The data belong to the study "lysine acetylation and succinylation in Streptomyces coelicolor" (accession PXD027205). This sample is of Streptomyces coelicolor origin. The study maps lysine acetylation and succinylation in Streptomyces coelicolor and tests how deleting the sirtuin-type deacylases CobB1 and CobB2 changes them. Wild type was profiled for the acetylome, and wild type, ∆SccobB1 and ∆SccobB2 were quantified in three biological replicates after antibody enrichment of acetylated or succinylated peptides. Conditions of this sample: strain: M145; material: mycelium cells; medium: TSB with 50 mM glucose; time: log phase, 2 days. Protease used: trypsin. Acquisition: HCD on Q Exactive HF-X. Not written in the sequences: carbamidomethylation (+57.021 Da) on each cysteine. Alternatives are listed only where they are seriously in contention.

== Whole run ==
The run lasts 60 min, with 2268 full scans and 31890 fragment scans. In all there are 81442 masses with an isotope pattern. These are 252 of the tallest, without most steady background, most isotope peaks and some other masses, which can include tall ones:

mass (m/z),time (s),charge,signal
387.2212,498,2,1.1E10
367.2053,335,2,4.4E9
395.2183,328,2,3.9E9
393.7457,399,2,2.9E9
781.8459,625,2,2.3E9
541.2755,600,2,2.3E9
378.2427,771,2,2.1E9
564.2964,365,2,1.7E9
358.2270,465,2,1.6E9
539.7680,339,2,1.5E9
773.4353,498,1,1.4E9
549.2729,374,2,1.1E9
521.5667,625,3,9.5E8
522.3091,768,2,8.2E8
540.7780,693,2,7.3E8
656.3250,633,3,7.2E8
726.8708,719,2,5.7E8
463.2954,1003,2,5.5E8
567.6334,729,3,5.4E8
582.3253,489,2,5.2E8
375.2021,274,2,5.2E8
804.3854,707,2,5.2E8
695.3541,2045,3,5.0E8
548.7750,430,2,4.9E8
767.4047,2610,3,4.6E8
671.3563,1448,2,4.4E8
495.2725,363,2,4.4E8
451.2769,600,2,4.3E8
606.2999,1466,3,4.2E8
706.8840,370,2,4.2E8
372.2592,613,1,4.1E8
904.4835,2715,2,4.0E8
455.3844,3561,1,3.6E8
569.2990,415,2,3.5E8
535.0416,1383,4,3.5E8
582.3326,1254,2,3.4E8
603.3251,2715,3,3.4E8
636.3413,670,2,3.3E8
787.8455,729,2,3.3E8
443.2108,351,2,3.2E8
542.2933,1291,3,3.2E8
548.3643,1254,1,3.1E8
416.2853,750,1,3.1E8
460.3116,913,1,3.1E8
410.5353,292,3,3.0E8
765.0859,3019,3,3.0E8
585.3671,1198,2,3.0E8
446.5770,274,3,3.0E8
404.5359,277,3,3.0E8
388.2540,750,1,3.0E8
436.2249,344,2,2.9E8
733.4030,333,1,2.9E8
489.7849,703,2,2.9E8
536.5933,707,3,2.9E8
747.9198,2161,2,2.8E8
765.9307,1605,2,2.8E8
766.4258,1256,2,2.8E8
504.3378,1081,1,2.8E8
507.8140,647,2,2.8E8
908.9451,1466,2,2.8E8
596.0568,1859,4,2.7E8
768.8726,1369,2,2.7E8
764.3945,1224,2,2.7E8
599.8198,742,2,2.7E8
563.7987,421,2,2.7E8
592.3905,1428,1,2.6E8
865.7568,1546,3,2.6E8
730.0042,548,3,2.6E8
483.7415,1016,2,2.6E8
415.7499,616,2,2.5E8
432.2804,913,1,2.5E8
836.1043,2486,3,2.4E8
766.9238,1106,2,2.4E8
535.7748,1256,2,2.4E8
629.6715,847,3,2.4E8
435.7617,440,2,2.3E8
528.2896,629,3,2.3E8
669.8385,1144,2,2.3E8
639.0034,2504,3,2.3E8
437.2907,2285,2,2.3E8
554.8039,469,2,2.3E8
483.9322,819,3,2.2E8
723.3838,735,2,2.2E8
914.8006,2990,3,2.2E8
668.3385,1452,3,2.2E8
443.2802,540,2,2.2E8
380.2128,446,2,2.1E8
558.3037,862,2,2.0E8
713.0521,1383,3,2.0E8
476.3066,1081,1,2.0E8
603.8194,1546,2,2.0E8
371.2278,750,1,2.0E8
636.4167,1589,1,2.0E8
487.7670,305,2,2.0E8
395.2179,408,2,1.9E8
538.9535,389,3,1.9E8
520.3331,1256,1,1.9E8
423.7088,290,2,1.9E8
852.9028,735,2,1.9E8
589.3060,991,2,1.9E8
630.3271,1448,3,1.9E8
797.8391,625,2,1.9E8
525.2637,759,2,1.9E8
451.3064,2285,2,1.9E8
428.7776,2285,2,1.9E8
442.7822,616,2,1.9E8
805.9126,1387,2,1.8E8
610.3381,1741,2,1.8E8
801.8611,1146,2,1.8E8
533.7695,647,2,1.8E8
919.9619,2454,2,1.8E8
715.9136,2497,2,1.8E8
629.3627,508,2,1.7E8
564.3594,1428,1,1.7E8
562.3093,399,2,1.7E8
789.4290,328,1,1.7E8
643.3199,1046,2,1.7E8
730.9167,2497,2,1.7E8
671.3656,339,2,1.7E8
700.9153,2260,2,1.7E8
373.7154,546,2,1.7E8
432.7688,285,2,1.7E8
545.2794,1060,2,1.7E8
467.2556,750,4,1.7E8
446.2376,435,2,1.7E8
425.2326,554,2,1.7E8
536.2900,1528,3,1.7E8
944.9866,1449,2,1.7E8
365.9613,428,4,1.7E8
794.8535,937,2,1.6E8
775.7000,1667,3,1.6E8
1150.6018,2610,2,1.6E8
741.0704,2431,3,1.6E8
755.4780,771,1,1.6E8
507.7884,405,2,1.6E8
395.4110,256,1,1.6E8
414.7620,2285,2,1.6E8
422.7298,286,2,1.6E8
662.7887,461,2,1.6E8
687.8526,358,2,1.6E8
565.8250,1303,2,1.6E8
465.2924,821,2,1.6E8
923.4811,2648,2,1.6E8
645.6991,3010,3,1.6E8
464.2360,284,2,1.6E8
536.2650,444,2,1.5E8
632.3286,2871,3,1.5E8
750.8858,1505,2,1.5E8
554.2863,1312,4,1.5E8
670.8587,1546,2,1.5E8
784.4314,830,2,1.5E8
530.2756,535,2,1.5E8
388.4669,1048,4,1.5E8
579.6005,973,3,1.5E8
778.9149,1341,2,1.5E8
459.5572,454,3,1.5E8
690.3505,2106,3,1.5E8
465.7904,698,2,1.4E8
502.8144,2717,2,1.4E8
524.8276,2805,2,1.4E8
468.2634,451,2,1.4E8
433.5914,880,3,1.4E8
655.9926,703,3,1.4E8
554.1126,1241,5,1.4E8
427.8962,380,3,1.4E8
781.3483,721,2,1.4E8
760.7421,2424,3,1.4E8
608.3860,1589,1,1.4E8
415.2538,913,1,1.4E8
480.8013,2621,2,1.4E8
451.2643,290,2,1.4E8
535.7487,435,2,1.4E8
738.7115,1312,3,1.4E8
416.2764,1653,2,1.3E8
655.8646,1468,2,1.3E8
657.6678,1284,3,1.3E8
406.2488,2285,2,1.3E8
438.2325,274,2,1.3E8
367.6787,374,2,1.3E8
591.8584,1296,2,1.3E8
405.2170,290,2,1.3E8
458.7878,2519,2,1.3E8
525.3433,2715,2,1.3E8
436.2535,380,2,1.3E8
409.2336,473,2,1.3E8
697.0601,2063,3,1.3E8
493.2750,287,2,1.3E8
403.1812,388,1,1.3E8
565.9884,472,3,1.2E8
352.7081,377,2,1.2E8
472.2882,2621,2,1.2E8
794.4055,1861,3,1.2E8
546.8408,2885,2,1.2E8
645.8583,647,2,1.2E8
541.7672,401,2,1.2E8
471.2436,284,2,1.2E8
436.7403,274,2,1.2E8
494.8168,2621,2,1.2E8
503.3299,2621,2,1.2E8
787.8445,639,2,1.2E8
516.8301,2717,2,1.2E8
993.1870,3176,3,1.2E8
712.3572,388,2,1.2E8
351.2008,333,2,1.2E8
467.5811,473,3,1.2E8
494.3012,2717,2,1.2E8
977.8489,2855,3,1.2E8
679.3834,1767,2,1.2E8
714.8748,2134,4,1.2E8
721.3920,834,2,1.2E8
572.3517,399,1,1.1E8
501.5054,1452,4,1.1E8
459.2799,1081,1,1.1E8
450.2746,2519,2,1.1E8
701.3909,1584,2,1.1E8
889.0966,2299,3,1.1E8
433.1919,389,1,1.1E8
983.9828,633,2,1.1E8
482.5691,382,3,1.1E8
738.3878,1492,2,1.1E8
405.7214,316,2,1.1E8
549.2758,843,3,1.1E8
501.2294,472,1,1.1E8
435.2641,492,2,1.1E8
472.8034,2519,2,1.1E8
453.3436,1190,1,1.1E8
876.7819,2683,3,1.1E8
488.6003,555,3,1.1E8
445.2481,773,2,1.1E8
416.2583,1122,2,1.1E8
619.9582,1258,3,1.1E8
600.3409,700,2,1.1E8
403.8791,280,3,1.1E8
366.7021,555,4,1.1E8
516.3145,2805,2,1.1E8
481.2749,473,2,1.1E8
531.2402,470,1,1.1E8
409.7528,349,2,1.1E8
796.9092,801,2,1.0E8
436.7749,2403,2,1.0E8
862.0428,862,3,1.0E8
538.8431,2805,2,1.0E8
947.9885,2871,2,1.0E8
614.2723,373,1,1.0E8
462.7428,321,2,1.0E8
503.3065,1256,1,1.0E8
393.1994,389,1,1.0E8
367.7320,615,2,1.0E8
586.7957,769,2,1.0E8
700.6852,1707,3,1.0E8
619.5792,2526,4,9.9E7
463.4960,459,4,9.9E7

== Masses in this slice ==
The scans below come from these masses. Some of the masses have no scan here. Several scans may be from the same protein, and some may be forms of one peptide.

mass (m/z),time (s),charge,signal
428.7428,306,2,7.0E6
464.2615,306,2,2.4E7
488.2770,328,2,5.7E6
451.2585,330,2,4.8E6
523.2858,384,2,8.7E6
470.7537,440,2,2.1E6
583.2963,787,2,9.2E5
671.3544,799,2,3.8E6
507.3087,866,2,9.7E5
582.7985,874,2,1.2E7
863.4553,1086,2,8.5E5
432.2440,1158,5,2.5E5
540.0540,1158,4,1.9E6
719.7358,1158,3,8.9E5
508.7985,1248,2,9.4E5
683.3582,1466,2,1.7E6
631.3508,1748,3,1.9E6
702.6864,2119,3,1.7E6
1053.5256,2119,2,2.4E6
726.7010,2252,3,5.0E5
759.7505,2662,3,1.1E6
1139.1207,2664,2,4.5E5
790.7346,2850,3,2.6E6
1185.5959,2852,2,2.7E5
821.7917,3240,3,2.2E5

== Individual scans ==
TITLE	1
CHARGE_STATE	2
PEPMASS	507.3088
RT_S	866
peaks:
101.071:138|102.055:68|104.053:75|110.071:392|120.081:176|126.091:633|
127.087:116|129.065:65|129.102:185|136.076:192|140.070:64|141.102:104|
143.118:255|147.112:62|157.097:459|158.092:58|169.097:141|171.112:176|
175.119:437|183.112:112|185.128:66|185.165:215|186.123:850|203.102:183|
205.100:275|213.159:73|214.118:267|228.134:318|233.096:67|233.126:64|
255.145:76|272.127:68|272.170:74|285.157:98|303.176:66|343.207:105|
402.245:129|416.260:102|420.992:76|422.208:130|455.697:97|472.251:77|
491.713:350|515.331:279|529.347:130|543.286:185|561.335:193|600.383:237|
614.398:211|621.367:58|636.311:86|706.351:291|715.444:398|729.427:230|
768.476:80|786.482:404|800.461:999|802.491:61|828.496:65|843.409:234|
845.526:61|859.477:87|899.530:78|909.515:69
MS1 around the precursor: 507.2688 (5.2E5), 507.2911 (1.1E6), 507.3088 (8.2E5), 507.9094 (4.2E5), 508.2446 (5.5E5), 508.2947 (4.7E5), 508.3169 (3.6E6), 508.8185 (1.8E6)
Peaks accounted for: y1 +R (175.119); y2 +Q (303.176); y3 +V (402.245); y4 +L (515.331); y5 +V (614.398); y6 +T (715.444); y7 +A (786.482); b2 +GA (129.065); b3 +V (228.134); y1-NH3 (158.092); y7-H2O (768.476); a2 (101.071)
Match: GAVATVLVQR
Probability correct: 0.99
Source protein: Translation initiation factor IF-2 (infB, Q8CJQ8)

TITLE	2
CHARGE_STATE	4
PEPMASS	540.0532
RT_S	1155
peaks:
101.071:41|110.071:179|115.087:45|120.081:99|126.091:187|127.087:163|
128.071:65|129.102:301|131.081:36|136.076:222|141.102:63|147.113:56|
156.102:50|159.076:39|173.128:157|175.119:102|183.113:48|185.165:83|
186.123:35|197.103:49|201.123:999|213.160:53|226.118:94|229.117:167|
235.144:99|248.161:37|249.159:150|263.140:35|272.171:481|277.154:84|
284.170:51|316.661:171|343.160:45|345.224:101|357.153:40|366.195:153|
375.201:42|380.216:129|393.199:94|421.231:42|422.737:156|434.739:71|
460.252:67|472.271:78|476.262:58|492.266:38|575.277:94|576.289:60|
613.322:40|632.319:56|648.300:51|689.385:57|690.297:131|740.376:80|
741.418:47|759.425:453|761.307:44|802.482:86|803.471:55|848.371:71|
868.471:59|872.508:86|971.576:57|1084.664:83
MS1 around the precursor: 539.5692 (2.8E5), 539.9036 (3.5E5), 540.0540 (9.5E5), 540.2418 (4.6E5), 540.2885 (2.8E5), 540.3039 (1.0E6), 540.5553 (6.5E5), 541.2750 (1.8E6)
Peaks accounted for: y1 +K (147.113); y2 +H (284.170); y3 +H (421.231); y4 +A (492.266); y6 +PK[+42.0106] (759.425); y6 2+ (380.216); y7 +I (872.508); y8 +V (971.576); y9 +L (1084.664); b2 +DI (229.117); b3 +N (343.160); y1-H2O (129.102); a2 (201.123); internal-PK[+42.0106]AH (476.262); internal-PK[+42.0106]AHH (613.322); imm. Q (101.071); imm. H (110.071); imm. K(ac)-NH3 (126.091)
Match: DINPQAPTHVLVIPK[+42.0106]AHHK
Probability correct: 0.99
Source protein: Hit-family protein (SCO2548, Q9RDE3)

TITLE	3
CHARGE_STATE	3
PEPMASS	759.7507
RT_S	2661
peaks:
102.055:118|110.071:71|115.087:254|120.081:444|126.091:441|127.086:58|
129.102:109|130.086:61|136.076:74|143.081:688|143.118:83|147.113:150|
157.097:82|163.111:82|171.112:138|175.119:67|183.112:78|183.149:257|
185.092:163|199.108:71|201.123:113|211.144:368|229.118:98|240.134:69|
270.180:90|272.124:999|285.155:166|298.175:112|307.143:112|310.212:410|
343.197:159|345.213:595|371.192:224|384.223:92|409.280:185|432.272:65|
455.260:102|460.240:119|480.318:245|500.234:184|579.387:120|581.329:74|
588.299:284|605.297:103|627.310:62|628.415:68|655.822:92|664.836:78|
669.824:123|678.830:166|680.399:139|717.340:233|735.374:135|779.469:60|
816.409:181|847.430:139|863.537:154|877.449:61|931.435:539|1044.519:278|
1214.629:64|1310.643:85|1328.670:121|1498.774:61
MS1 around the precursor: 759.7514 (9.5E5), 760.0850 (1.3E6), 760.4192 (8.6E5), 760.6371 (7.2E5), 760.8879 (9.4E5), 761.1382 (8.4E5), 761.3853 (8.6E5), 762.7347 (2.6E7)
Peaks accounted for: y1 +K (147.113); y3 +PT (345.213); y4 +D (460.240); y6 +GA (588.299); y7 +E (717.340); y8 +V (816.409); y9 +D (931.435); y10 +I (1044.519); y11 +K[+42.0106] (1214.629); y12 +N (1328.670); y12 2+ (664.836); y14 +AV (1498.774); b2 +AA (143.081); b3 +E (272.124); b4 +V (371.192); b6 +PI (581.329); b7 +V (680.399); b8 +V (779.469); y1-H2O (129.102); y1-NH3 (130.086); a2 (115.087); a4 (343.197); internal-VA (171.112); internal-PI-CO (183.149); internal-PT (199.108); internal-EV-CO (201.123); internal-PI (211.144); internal-EV (229.118); internal-VVA (270.180); internal-NK[+42.0106] (285.155); internal-VPI (310.212); internal-VNK[+42.0106] (384.223); internal-VPIV (409.280); internal-AVNK[+42.0106] (455.260); internal-PIVVA (480.318); internal-PIVVAV (579.387); imm. E (102.055); imm. K(ac)-NH3 (126.091); imm. K(ac) (143.118)
Match: AAEVPIVVAVNK[+42.0106]IDVEGADPTK
Probability correct: 0.99
Source protein: Translation initiation factor IF-2 (infB, Q8CJQ8)

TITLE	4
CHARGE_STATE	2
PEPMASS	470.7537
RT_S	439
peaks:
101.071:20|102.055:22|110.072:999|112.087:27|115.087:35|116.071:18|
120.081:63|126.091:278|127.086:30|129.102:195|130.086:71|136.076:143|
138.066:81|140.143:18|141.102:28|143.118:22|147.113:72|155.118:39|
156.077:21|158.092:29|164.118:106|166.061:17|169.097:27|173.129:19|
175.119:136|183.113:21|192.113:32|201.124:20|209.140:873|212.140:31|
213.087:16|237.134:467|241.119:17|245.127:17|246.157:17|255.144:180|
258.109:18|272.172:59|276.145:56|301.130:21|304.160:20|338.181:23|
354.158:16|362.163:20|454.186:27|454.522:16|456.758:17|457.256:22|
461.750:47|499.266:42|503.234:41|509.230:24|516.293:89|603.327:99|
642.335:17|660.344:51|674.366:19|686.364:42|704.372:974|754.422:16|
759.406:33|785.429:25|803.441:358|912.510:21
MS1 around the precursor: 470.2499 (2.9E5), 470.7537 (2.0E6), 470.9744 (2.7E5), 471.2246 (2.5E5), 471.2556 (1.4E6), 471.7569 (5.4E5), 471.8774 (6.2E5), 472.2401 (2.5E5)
Peaks accounted for: y1 +R (175.119); y2 +P (272.172); y4 +PF (516.293); y5 +S (603.327); y6 +T (704.372); y7 +V (803.441); b2 +HV (237.134); b3 +T (338.181); y1-NH3 (158.092); y2-NH3 (255.144); y4-NH3 (499.266); y6-H2O (686.364); y7-H2O (785.429); a2 (209.140); precursor-H2O 2+ (461.750); internal-VT-CO (173.129); internal-VT-H2O (183.113); internal-VT (201.124); internal-PF (245.127); imm. H (110.072); imm. R-NH3 (112.087); imm. F (120.081)
Match: HVTSPFPR
Probability correct: 0.99
Source protein: Aspartate--tRNA ligase (aspS, Q9F323)

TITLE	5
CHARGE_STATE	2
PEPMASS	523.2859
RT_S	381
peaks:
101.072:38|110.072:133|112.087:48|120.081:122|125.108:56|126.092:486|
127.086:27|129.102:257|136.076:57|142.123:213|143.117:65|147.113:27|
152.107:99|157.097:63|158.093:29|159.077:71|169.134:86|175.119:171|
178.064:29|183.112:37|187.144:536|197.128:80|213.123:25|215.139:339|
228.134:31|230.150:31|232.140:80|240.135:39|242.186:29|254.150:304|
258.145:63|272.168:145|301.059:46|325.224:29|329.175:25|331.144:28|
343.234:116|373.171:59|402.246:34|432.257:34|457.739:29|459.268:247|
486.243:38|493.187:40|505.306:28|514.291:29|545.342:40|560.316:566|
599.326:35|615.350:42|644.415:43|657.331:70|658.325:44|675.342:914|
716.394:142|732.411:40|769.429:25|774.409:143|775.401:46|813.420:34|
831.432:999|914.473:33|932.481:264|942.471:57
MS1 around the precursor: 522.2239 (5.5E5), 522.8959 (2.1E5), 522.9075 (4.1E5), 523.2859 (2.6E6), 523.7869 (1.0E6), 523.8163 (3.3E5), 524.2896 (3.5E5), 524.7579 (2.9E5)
Peaks accounted for: y1 +R (175.119); y2 +G (232.140); y3 +K[+42.0106] (402.246); y4 +G (459.268); y5 +T (560.316); y6 +D (675.342); y7 +V (774.409); y8 +G (831.432); y9 +T (932.481); b2 +LT (215.139); y1-NH3 (158.093); y6-H2O (657.331); y8-H2O (813.420); y9-H2O (914.473); y9-H2O 2+ (457.739); b2-H2O (197.128); b3-H2O (254.150); a2 (187.144); internal-GV-CO (129.102); internal-GV (157.097); internal-TG (159.077); internal-GK[+42.0106] (228.134); internal-TGV-H2O (240.135); internal-TGV (258.145); internal-TGVD (373.171); imm. R-NH3 (112.087); imm. K(ac)-NH3 (126.092); imm. K(ac) (143.117)
Match: LTGVDTGK[+42.0106]GR
Probability correct: 0.99
Source protein: Coenzyme A biosynthesis bifunctional protein CoaBC (coaBC, Q8CK27)

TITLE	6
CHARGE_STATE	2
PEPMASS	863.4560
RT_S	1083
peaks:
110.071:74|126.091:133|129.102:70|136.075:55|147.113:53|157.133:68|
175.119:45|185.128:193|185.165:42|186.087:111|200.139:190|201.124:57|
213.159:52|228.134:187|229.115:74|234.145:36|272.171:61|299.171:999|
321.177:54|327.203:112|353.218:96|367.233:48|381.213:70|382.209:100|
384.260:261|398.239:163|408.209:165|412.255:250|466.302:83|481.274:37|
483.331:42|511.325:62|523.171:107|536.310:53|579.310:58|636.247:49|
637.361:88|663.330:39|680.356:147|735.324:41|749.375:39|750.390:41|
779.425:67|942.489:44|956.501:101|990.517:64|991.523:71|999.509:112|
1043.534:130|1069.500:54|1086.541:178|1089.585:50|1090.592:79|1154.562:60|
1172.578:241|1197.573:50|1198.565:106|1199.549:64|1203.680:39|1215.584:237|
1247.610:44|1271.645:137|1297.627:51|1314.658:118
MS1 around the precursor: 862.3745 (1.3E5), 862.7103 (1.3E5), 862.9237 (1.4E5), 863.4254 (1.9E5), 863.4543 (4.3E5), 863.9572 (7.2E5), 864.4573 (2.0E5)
Peaks accounted for: nothing assigned
Match: no peptide assigned

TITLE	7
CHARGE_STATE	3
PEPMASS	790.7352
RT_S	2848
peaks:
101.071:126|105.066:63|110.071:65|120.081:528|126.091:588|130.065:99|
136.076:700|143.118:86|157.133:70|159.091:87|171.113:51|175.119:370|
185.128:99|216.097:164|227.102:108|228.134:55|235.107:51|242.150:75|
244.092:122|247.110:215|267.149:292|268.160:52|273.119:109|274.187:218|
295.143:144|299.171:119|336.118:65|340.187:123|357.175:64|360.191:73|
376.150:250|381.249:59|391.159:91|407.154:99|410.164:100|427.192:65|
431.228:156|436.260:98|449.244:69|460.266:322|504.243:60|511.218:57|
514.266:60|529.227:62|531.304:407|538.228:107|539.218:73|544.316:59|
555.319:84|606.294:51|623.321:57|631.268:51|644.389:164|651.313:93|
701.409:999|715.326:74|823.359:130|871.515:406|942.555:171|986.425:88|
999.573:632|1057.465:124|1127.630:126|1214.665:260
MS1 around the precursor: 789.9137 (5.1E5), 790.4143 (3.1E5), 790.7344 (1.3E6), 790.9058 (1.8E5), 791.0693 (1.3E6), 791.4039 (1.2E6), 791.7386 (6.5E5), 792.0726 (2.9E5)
Peaks accounted for: y1 +R (175.119); y2 +V (274.187); y3 +W (460.266); y4 +A (531.304); y5 +L (644.389); y6 +G (701.409); y7 +K[+42.0106] (871.515); y7 2+ (436.260); y8 +A (942.555); y9 +G (999.573); y10 +Q (1127.630); y11 +S (1214.665); b2 +FF (295.143); b4 +DQ (538.228); b5 +L (651.313); b7 +GD (823.359); b8 +Y (986.425); b9 +A (1057.465); a2 (267.149); a5 (623.321); internal-LA-CO (157.133); internal-LG (171.113); internal-LA (185.128); internal-SQ (216.097); internal-K[+42.0106]G (228.134); internal-YA (235.107); internal-QL (242.150); internal-DQ (244.092); internal-SQG (273.119); internal-QLG (299.171); internal-GDY (336.118); internal-DQL (357.175); internal-FDQ (391.159); internal-GDYA (407.154); internal-FDQL (504.243); imm. Q (101.071); imm. F (120.081); imm. K(ac)-NH3 (126.091); imm. Y (136.076); imm. K(ac) (143.118); imm. W (159.091)
Match: FFDQLGDYAVSQGAK[+42.0106]GLAWVR
Probability correct: 0.99
Source protein: Aspartate--tRNA ligase (aspS, Q9F323)

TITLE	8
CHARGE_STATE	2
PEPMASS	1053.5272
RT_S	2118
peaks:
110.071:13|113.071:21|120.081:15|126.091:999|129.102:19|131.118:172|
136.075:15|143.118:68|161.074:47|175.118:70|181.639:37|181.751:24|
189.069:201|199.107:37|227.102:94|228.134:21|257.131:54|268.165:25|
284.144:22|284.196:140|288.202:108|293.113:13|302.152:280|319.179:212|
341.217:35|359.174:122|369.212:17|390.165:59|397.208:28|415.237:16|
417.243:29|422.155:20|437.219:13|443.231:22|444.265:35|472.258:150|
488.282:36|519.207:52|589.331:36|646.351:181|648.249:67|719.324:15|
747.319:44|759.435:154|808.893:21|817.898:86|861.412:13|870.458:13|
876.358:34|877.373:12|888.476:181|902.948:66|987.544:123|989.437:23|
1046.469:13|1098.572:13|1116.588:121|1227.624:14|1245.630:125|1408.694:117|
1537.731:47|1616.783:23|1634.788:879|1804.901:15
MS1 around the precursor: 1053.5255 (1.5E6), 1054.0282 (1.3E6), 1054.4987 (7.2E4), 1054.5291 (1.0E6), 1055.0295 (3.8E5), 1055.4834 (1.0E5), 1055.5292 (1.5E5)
Peaks accounted for: y1 +R (175.118); y2 +I (288.202); y3 +E (417.243); y4 +A (488.282); y5 +T (589.331); y6 +G (646.351); y7 +L (759.435); y8 +E (888.476); y9 +V (987.544); y10 +E (1116.588); y11 +E (1245.630); y12 +Y (1408.694); y13 +E (1537.731); y14 +P (1634.788); y14 2+ (817.898); y15 +K[+42.0106] (1804.901); y15 2+ (902.948); b2 +GM (189.069); b3 +L (302.152); b4 +K[+42.0106] (472.258); b7 +PEY (861.412); y8-H2O (870.458); y10-H2O (1098.572); y11-H2O (1227.624); y14-H2O (1616.783); y14-H2O 2+ (808.893); b3-H2O (284.144); a2 (161.074); a4 (444.265); internal-PE-CO (199.107); internal-PE (227.102); internal-K[+42.0106]P (268.165); internal-LK[+42.0106] (284.196); internal-EY (293.113); internal-PEY (390.165); internal-K[+42.0106]PE (397.208); internal-MLK[+42.0106] (415.237); internal-EYE (422.155); internal-PEYE (519.207); internal-PEYEE (648.249); internal-PEYEEV (747.319); imm. K(ac)-NH3 (126.091); imm. Y (136.075); imm. K(ac) (143.118)
Match: GMLK[+42.0106]PEYEEVELGTAEIR
Probability correct: 0.99
Source protein: Translation initiation factor IF-2 (infB, Q8CJQ8)

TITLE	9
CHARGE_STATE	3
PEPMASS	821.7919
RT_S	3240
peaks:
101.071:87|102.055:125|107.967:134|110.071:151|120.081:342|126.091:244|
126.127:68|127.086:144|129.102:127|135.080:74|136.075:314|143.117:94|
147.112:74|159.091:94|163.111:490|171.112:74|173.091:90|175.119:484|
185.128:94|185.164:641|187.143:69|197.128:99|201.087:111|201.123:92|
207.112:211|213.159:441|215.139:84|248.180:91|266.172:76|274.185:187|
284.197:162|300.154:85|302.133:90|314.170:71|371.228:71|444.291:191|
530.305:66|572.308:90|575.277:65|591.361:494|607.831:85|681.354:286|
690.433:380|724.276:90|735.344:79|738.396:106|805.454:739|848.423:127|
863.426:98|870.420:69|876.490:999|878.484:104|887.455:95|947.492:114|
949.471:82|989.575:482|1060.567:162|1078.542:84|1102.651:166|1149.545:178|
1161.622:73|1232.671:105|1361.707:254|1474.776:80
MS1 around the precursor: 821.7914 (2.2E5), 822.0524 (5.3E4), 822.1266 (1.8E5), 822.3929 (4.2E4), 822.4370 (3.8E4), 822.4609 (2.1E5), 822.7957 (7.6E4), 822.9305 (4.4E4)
Peaks accounted for: y1 +R (175.119); y2 +V (274.185); y3 +K[+42.0106] (444.291); y4 +F (591.361); y5 +V (690.433); y6 +D (805.454); y7 +A (876.490); y8 +L (989.575); y9 +L (1102.651); b2 +IV (213.159); b3 +A (284.197); b4 +S (371.228); b9 (848.423); b10 +V (947.492); b11 +L (1060.567); b12 +T (1161.622); b14 +AE (1361.707); b14 2+ (681.354); b15 +L (1474.776); b12-H2O 2+ (572.308); b13-H2O 2+ (607.831); a2 (185.164); internal-VA (171.112); internal-TA (173.091); internal-LA (185.128); internal-LT-CO (187.143); internal-LT-H2O (197.128); internal-AE (201.087); internal-LT (215.139); internal-LAD (300.154); internal-TAE (302.133); internal-AEL (314.170); imm. E (102.055); imm. H (110.071); imm. F (120.081); imm. K(ac)-NH3 (126.091); imm. K(ac) (143.117)
Match: IVASGAPHDVLTAELLADVFK[+42.0106]VR
Probability correct: 0.99
Source protein: Iron transport protein, ATP-binding component (SCO7217, Q9K468)

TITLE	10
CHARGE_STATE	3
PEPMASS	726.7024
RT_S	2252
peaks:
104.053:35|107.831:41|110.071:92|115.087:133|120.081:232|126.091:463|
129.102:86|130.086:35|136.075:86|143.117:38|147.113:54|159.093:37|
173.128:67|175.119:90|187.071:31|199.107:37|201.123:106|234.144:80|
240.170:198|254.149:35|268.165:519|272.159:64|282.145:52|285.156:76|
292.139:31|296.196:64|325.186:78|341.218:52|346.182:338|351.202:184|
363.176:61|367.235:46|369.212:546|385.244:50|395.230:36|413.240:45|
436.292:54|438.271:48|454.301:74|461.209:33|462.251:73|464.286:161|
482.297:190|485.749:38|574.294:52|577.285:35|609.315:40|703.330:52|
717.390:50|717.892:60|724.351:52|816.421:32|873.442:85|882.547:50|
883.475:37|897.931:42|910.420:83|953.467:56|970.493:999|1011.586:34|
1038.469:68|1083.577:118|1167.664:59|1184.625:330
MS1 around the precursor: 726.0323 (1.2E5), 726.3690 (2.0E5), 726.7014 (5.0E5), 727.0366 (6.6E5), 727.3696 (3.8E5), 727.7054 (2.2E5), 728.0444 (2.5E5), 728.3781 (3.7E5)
Peaks accounted for: y1 +K (147.113); y2 +S (234.144); y4 +EV (462.251); y5 +D (577.285); y6 +F (724.351); y8 +GE (910.420); y10 +GA (1038.469); b2 +LS (201.123); b4 +LA (385.244); b5 +P (482.297); y1-H2O (129.102); y1-NH3 (130.086); b3-H2O (296.196); b4-H2O (367.235); b5-H2O (464.286); a2 (173.128); a5 (454.301); internal-SLA-H2O (254.149); internal-SLA (272.159); internal-PGH (292.139); internal-APGH (363.176); internal-SLAP (369.212); internal-PGHAVF (609.315); imm. H (110.071); imm. F (120.081)
Match: LSLAPGHAVFFGAGEFDEVSK
Probability correct: 0.99
Source protein: Aspartate--tRNA ligase (aspS, Q9F323)

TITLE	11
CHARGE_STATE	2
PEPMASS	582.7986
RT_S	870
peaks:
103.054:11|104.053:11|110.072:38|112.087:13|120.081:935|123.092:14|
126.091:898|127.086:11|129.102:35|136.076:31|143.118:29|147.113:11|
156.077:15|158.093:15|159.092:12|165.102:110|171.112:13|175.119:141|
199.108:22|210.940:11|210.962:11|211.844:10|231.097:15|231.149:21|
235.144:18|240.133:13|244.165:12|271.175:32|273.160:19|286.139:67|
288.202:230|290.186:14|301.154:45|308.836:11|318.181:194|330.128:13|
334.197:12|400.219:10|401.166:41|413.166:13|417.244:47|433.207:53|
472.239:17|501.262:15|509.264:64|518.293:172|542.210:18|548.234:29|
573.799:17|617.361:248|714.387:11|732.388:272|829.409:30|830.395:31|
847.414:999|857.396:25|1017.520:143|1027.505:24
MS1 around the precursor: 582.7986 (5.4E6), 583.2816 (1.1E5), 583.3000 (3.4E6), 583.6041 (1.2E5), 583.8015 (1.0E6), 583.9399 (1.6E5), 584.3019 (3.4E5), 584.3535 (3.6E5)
Peaks accounted for: y1 +R (175.119); y2 +I (288.202); y3 +E (417.244); y4 +T (518.293); y5 +V (617.361); y6 +D (732.388); y7 +D (847.414); y8 +K[+42.0106] (1017.520); y8 2+ (509.264); b2 +FK[+42.0106] (318.181); b3 +D (433.207); b4 +D (548.234); y1-NH3 (158.093); y2-NH3 (271.175); y3-NH3 (400.219); y4-NH3 (501.262); y7-H2O (829.409); y7-NH3 (830.395); b2-NH3 (301.154); a2 (290.186); internal-TE (231.097); internal-K[+42.0106]D (286.139); internal-DDV (330.128); internal-K[+42.0106]DD (401.166); imm. R-NH3 (112.087); imm. F (120.081); imm. K(ac)-NH3 (126.091); imm. K(ac) (143.118)
Match: FK[+42.0106]DDVTEIR
Probability correct: 0.99
Source protein: Translation initiation factor IF-2 (infB, Q8CJQ8)

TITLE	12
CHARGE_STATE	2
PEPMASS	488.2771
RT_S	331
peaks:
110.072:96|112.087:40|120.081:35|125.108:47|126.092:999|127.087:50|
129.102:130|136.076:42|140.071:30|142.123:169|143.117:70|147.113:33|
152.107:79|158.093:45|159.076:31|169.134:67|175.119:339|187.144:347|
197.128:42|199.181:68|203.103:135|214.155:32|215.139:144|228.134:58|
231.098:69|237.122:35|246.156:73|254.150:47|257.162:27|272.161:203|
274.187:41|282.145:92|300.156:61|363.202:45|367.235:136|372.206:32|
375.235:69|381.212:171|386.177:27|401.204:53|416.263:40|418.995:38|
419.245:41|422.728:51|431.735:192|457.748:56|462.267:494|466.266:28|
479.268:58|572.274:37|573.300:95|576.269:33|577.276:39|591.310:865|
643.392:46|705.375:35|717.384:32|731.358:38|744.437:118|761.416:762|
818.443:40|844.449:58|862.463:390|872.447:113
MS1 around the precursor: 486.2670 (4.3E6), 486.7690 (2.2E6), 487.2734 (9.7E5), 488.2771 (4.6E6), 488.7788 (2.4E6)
Peaks accounted for: y1 +R (175.119); y2 +V (274.187); y3 +T (375.235); y4 +S (462.267); y5 +E (591.310); y6 +K[+42.0106] (761.416); y6 2+ (381.212); y7 +T (862.463); y7 2+ (431.735); b2 +LT (215.139); y1-NH3 (158.093); y2-NH3 (257.162); y5-H2O (573.300); y6-H2O 2+ (372.206); y7-H2O (844.449); y7-H2O 2+ (422.728); b2-H2O (197.128); b3-H2O (367.235); a2 (187.144); precursor-H2O 2+ (479.268); internal-TK[+42.0106]-H2O (254.150); internal-TK[+42.0106] (272.161); internal-K[+42.0106]E-H2O (282.145); internal-K[+42.0106]E (300.156); internal-TK[+42.0106]E (401.204); imm. R-NH3 (112.087); imm. K(ac)-NH3 (126.092); imm. K(ac) (143.117)
Match: LTK[+42.0106]ESTVR
Probability correct: 0.99
Source protein: Aspartate--tRNA ligase (aspS, Q9F323)

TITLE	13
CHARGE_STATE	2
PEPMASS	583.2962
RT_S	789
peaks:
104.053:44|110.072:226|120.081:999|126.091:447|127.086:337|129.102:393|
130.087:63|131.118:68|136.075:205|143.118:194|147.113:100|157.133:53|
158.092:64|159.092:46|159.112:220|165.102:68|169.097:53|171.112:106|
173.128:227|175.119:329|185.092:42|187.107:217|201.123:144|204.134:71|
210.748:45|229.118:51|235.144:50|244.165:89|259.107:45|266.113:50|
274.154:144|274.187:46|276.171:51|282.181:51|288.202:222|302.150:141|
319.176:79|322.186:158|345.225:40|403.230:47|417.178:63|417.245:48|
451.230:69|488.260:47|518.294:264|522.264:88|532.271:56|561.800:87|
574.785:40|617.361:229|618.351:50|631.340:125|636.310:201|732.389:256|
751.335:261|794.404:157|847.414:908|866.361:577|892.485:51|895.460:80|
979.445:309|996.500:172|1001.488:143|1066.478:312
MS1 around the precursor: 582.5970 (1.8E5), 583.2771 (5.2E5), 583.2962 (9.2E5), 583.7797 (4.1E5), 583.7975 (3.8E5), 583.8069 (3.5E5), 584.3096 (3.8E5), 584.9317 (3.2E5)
Peaks accounted for: y1 +R (175.119); y2 +I (288.202); y3 +E (417.245); y4 +T (518.294); y5 +V (617.361); y6 +D (732.389); y7 +D (847.414); y1-NH3 (158.092); imm. F (120.081); imm. K(ac)-NH3 (126.091); imm. K(ac) (143.118)
Match: FK[+42.0106]DDVTEIR isolated at M+1
Probability correct: 0.90
Source protein: Translation initiation factor IF-2 (infB, Q8CJQ8)

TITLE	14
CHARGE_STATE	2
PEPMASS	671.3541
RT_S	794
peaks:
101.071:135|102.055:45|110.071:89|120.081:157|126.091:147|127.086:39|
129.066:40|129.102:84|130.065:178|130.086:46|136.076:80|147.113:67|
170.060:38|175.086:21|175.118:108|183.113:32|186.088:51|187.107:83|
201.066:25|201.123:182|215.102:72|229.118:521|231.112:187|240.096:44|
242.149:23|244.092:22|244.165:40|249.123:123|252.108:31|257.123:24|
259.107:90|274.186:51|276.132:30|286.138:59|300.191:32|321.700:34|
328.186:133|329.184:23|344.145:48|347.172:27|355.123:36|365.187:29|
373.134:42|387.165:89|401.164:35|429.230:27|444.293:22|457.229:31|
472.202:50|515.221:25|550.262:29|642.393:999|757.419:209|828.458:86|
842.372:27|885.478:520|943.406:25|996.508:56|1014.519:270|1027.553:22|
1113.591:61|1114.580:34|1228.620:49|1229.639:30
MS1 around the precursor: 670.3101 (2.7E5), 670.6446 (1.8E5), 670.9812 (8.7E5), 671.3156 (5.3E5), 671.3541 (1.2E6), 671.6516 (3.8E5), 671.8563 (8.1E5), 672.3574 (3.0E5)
Peaks accounted for: y1 +R (175.118); y2 +V (274.186); y3 +K[+42.0106] (444.293); y5 +PT (642.393); y6 +D (757.419); y7 +A (828.458); y8 +G (885.478); y9 +E (1014.519); y10 +V (1113.591); y11 +D (1228.620); b2 +ID (229.118); b3 +V (328.186); b4 +E (457.229); y9-H2O (996.508); a2 (201.123); a3 (300.191); internal-GA-CO (101.071); internal-GA (129.066); internal-DV-CO (187.107); internal-DV (215.102); internal-GAD (244.092); internal-VEG (286.138); internal-DVE (344.145); internal-EGAD (373.134); internal-DVEG (401.164); imm. E (102.055); imm. K(ac)-NH3 (126.091)
Match: IDVEGADPTK[+42.0106]VR
Probability correct: 0.99
Source protein: Translation initiation factor IF-2 (infB, Q8CJQ8)

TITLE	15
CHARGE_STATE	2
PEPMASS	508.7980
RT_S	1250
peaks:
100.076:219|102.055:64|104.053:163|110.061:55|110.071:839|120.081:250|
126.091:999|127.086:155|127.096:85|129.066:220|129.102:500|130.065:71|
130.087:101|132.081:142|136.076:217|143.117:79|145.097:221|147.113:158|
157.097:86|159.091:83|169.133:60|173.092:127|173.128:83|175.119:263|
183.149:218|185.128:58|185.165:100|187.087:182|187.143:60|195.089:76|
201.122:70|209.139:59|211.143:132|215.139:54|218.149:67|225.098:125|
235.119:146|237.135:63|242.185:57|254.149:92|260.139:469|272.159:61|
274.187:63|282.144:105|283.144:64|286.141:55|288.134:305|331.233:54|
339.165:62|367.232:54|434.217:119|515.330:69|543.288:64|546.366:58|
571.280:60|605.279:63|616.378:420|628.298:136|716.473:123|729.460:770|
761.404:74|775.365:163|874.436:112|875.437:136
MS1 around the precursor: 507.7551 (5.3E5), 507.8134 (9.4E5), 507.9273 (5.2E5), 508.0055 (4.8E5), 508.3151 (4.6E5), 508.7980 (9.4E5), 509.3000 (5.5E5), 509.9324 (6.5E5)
Peaks accounted for: y1 +R (175.119); y2 +V (274.187); y4 +K[+42.0106]A (515.330); y5 +T (616.378); y6 +I (729.460); b2 +TW (288.134); a2 (260.139); imm. K(ac)-NH3 (126.091); imm. K(ac) (143.117); imm. W (159.091); imm. K(ac)-NH3 13C (127.096)
Match: TWITK[+42.0106]AVR
Probability correct: 0.85
Source protein: NYN domain-containing protein (SCO2062, Q9S2S7)

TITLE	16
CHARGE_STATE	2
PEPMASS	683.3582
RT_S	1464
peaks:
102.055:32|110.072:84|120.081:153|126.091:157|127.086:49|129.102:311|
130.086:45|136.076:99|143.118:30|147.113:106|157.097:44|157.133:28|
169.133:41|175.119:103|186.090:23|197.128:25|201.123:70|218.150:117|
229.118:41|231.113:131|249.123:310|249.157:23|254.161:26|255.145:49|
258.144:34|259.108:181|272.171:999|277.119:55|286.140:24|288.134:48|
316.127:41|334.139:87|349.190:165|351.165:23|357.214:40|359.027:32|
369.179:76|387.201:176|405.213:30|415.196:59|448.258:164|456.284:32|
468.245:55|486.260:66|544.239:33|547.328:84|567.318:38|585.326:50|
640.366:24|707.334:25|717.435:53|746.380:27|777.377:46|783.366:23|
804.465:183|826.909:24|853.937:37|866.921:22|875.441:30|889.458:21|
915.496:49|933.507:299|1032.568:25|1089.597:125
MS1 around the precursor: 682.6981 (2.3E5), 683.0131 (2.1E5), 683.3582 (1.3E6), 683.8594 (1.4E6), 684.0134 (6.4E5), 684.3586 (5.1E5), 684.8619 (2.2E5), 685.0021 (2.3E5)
Peaks accounted for: y1 +K (147.113); y2 +A (218.150); y3 +M (349.190); y4 +V (448.258); y5 +V (547.328); y6 +K[+42.0106] (717.435); y7 +S (804.465); y8 +E (933.507); y9 +V (1032.568); y10 +G (1089.597); b2 +EF (277.119); b3 +G (334.139); y1-H2O (129.102); y1-NH3 (130.086); y2-NH3 (201.123); y8-H2O (915.496); b2-H2O (259.108); b3-H2O (316.127); b4-H2O (415.196); b5-H2O (544.239); a1 (102.055); a2 (249.123); internal-GV (157.097); internal-VE (229.118); internal-SK[+42.0106] (258.144); internal-GVE (286.140); internal-SK[+42.0106]V (357.214); internal-SK[+42.0106]VV (456.284); imm. F (120.081); imm. K(ac)-NH3 (126.091); imm. K(ac) (143.118)
Match: EFGVESK[+42.0106]VVMAK
Probability correct: 0.99
Source protein: Translation initiation factor IF-2 (infB, Q8CJQ8)

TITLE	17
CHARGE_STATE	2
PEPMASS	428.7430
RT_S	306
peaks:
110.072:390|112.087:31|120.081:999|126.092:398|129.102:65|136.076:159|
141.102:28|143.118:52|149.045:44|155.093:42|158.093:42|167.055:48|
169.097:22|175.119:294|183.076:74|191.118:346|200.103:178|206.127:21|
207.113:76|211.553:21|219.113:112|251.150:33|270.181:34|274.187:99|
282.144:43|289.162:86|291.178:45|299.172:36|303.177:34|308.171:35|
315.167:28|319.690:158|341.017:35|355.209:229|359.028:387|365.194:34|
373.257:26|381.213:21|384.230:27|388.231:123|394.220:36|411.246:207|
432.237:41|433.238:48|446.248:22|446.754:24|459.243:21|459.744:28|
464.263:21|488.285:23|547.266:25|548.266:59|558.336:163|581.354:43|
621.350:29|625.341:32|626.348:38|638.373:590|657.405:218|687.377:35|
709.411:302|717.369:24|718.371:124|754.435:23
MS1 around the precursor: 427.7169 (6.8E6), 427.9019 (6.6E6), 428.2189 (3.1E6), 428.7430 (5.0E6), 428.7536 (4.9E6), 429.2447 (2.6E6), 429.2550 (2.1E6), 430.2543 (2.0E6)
Peaks accounted for: y1 +R (175.119); y2 +V (274.187); y3 +H (411.246); y4 +K[+42.0106] (581.354); y4 2+ (291.178); y5 +G (638.373); y5 2+ (319.690); y6 +A (709.411); y6 2+ (355.209); b2 +FA (219.113); y1-NH3 (158.093); y3-NH3 (394.220); y5-NH3 (621.350); a2 (191.118); internal-AGK[+42.0106] (299.172); internal-K[+42.0106]H (308.171); internal-GK[+42.0106]H (365.194); internal-GK[+42.0106]HV (464.263); imm. H (110.072); imm. R-NH3 (112.087); imm. F (120.081); imm. K(ac)-NH3 (126.092); imm. K(ac) (143.118)
Match: FAGK[+42.0106]HVR
Probability correct: 0.99
Source protein: Aspartate--tRNA ligase (aspS, Q9F323)

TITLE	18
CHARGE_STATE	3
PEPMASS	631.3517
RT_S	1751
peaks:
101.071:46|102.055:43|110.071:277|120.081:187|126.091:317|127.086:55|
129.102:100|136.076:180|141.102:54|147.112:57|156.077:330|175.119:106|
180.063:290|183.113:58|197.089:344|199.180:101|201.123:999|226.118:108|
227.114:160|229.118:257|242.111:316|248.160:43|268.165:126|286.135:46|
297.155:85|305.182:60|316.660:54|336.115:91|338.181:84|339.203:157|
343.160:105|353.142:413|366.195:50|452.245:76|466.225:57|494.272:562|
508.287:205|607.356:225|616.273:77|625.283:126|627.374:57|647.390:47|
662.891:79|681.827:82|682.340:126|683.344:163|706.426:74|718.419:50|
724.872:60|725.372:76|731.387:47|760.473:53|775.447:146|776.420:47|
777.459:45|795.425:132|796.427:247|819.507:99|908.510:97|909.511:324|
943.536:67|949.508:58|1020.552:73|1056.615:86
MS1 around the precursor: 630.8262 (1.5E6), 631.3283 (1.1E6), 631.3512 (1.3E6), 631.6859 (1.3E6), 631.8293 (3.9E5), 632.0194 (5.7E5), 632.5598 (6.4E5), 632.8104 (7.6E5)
Compared with scan 2, the neutral mass is about 265.15 Da lighter. Recurring here: scan 2's b2 and b3. Moved by the same mass: scan 2's y3 to 156.077 (y1 here), y4 to 227.114 (y2 here), y6 to 494.272 (y4 here), y7 to 607.356 (y5 here), y8 to 706.426 (y6 here).
Peaks accounted for: y1 +H (156.077); y2 +A (227.114); y4 +PK[+42.0106] (494.272); y5 +I (607.356); y6 +V (706.426); y7 +L (819.507); y11 2+ (627.374); y12 2+ +A (662.891); y14 2+ +PQ (775.447); b2 +DI (229.118); b3 +N (343.160); a2 (201.123); internal-PQA (297.155); internal-THV (338.181); internal-PK[+42.0106]A (339.203); internal-PTHVLV (647.390); imm. Q (101.071); imm. H (110.071); imm. K(ac)-NH3 (126.091)
Match: DINPQAPTHVLVIPK[+42.0106]AH
Probability correct: 0.99
Source protein: Hit-family protein (SCO2548, Q9RDE3)

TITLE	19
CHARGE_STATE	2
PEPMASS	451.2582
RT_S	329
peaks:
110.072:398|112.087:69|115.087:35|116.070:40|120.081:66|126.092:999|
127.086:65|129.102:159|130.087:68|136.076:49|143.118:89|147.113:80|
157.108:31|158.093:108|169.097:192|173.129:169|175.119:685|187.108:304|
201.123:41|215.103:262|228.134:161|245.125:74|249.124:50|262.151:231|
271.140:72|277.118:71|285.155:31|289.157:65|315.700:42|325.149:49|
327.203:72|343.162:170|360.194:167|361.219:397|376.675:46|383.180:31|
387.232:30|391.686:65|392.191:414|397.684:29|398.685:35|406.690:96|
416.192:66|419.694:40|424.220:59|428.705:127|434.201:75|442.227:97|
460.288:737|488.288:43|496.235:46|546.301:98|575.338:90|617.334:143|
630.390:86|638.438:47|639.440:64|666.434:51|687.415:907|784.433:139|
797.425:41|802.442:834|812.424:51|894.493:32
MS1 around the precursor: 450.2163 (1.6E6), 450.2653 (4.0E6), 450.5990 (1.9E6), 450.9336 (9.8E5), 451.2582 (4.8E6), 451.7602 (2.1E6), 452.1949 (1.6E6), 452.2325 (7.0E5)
Peaks accounted for: y1 +R (175.119); y2 +S (262.151); y3 +V (361.219); y4 +V (460.288); y5 +K[+42.0106] (630.390); y5 2+ (315.700); y6 +G (687.415); y7 +D (802.442); b2 +VD (215.103); b4 +GK[+42.0106] (442.227); y1-H2O (157.108); y1-NH3 (158.093); y2-NH3 (245.125); y7-H2O (784.433); b4-H2O (424.220); a2 (187.108); internal-GK[+42.0106] (228.134); internal-GK[+42.0106]V (327.203); internal-DGK[+42.0106] (343.162); imm. R-NH3 (112.087); imm. K(ac)-NH3 (126.092); imm. K(ac) (143.118)
Match: VDGK[+42.0106]VVSR
Probability correct: 0.99
Source protein: Aspartate--tRNA ligase (aspS, Q9F323)

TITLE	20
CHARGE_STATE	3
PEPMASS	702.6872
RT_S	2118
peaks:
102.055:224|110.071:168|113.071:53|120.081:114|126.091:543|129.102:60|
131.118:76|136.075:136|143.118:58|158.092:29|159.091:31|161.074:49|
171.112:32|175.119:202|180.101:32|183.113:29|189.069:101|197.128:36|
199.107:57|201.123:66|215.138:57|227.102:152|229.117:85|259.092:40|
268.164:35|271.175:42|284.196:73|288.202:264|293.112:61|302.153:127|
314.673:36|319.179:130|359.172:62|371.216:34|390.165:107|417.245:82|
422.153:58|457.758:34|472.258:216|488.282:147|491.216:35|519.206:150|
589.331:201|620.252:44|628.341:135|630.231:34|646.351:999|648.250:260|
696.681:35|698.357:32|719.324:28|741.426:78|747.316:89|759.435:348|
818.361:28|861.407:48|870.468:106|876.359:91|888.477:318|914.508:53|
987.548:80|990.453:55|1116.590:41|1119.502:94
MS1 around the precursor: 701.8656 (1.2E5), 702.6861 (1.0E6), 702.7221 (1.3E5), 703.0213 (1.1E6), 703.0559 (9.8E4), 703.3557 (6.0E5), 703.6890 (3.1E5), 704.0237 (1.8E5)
The same neutral mass as scan 8, at another charge and at about the same time. The peaks in common include scan 8's y3, y4, y5, y6, y7, y8, y9 and y10.
Peaks accounted for: y1 +R (175.119); y2 +I (288.202); y3 +E (417.245); y4 +A (488.282); y5 +T (589.331); y6 +G (646.351); y7 +L (759.435); y8 +E (888.477); y9 +V (987.548); y10 +E (1116.590); b2 +GM (189.069); b3 +L (302.153); b4 +K[+42.0106] (472.258); b6 +PE (698.357); b8 +YE (990.453); b9 +E (1119.502); y1-NH3 (158.092); y2-NH3 (271.175); y6-H2O (628.341); y6-H2O 2+ (314.673); y7-H2O (741.426); y7-H2O 2+ (371.216); y8-H2O (870.468); a2 (161.074); precursor-H2O 3+ (696.681); internal-LG (171.112); internal-PE-CO (199.107); internal-EV-CO (201.123); internal-PE (227.102); internal-EV (229.117); internal-EE (259.092); internal-K[+42.0106]P (268.164); internal-LK[+42.0106] (284.196); internal-EY (293.112); internal-PEY (390.165); internal-EYE (422.153); internal-PEYE (519.206); internal-PEYEE (648.250); internal-PEYEEV (747.316); imm. E (102.055); imm. K(ac)-NH3 (126.091); imm. Y (136.075); imm. K(ac) (143.118)
Match: GMLK[+42.0106]PEYEEVELGTAEIR
Probability correct: 0.99
Source protein: Translation initiation factor IF-2 (infB, Q8CJQ8)

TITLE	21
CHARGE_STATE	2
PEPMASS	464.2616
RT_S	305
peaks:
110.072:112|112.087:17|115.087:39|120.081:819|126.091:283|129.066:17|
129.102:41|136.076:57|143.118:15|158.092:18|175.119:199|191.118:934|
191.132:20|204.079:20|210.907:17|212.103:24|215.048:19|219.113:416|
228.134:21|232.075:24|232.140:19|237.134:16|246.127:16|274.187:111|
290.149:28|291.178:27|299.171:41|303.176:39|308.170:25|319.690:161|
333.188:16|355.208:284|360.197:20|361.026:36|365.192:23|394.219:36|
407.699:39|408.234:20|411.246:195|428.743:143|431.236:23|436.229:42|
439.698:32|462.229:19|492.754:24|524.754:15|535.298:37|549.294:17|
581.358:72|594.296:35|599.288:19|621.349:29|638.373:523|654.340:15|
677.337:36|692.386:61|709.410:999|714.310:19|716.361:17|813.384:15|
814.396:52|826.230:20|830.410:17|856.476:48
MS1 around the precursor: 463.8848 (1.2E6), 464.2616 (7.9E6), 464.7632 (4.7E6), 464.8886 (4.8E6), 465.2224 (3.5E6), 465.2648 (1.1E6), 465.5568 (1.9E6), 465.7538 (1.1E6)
Relative to scan 17, this peptide measures about 71.04 Da heavier. The two peak together, so the shorter may have broken off the longer in the ion source. Shared peaks include scan 17's y1, y2, y3, y4 2+, y5, y5 2+, y6 and y6 2+. Moved by the same mass: scan 17's b2 to 290.149 (b3 here).
Peaks accounted for: y1 +R (175.119); y2 +V (274.187); y3 +H (411.246); y4 2+ +K[+42.0106] (291.178); y5 +G (638.373); y5 2+ (319.690); y6 +A (709.410); y6 2+ (355.208); y7 +F (856.476); y7 2+ (428.743); b2 +AF (219.113); b3 +A (290.149); b6 +GK[+42.0106]H (654.340); y1-NH3 (158.092); y3-NH3 (394.219); y5-NH3 (621.349); y6-NH3 (692.386); a2 (191.118); internal-AG (129.066); internal-GK[+42.0106] (228.134); internal-HV (237.134); internal-AGK[+42.0106] (299.171); internal-K[+42.0106]H (308.170); internal-GK[+42.0106]H (365.192); internal-AGK[+42.0106]H (436.229); imm. H (110.072); imm. R-NH3 (112.087); imm. F (120.081); imm. K(ac)-NH3 (126.091); imm. K(ac) (143.118)
Match: AFAGK[+42.0106]HVR
Probability correct: 0.99
Source protein: Aspartate--tRNA ligase (aspS, Q9F323)

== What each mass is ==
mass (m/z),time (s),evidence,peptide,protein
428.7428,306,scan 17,FAGK[+42.0106]HVR,aspS
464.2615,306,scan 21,AFAGK[+42.0106]HVR,aspS
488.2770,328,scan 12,LTK[+42.0106]ESTVR,aspS
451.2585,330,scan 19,VDGK[+42.0106]VVSR,aspS
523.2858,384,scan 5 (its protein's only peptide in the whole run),LTGVDTGK[+42.0106]GR,coaBC (rests on one peptide)
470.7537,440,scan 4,HVTSPFPR,aspS
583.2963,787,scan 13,FK[+42.0106]DDVTEIR isolated at M+1,infB
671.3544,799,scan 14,IDVEGADPTK[+42.0106]VR,infB
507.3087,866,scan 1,GAVATVLVQR,infB
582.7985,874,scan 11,FK[+42.0106]DDVTEIR,infB
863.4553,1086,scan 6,unknown,-
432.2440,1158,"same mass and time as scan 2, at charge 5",DINPQAPTHVLVIPK[+42.0106]AHHK,Hit-family protein (Q9RDE3)
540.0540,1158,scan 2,DINPQAPTHVLVIPK[+42.0106]AHHK,Hit-family protein (Q9RDE3)
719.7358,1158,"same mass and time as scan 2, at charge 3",DINPQAPTHVLVIPK[+42.0106]AHHK,Hit-family protein (Q9RDE3)
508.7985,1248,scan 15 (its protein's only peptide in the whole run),TWITK[+42.0106]AVR,NYN domain-containing protein (Q9S2S7) (rests on one peptide)
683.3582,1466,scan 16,EFGVESK[+42.0106]VVMAK,infB
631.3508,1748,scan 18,DINPQAPTHVLVIPK[+42.0106]AH,Hit-family protein (Q9RDE3)
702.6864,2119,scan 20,GMLK[+42.0106]PEYEEVELGTAEIR,infB
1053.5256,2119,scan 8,GMLK[+42.0106]PEYEEVELGTAEIR,infB
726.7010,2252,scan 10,LSLAPGHAVFFGAGEFDEVSK,aspS
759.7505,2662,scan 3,AAEVPIVVAVNK[+42.0106]IDVEGADPTK,infB
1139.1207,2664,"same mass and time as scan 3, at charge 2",AAEVPIVVAVNK[+42.0106]IDVEGADPTK,infB
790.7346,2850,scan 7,FFDQLGDYAVSQGAK[+42.0106]GLAWVR,aspS
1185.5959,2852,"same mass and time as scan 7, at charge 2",FFDQLGDYAVSQGAK[+42.0106]GLAWVR,aspS
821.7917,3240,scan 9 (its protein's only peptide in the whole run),IVASGAPHDVLTAELLADVFK[+42.0106]VR,"Iron transport protein, ATP-binding component (Q9K468) (rests on one peptide)"

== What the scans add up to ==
- Scans 1, 3, 8, 11, 13, 14, 16 and 20: 6 peptides of Translation initiation factor IF-2 (infB, Q8CJQ8). These scans cover residues 12-23, 629-652, 721-730, 928-945 and 993-1001 of its 1033 residues.
- Scans 2 and 18: 2 peptides of Hit-family protein (SCO2548, Q9RDE3). These scans cover residues 35-53 of its 117 residues.
- Scans 4, 7, 10, 12, 17, 19 and 21: 7 peptides of Aspartate--tRNA ligase (aspS, Q9F323). These scans cover residues 65-80, 269-276, 313-320, 334-354 and 381-401 of its 587 residues.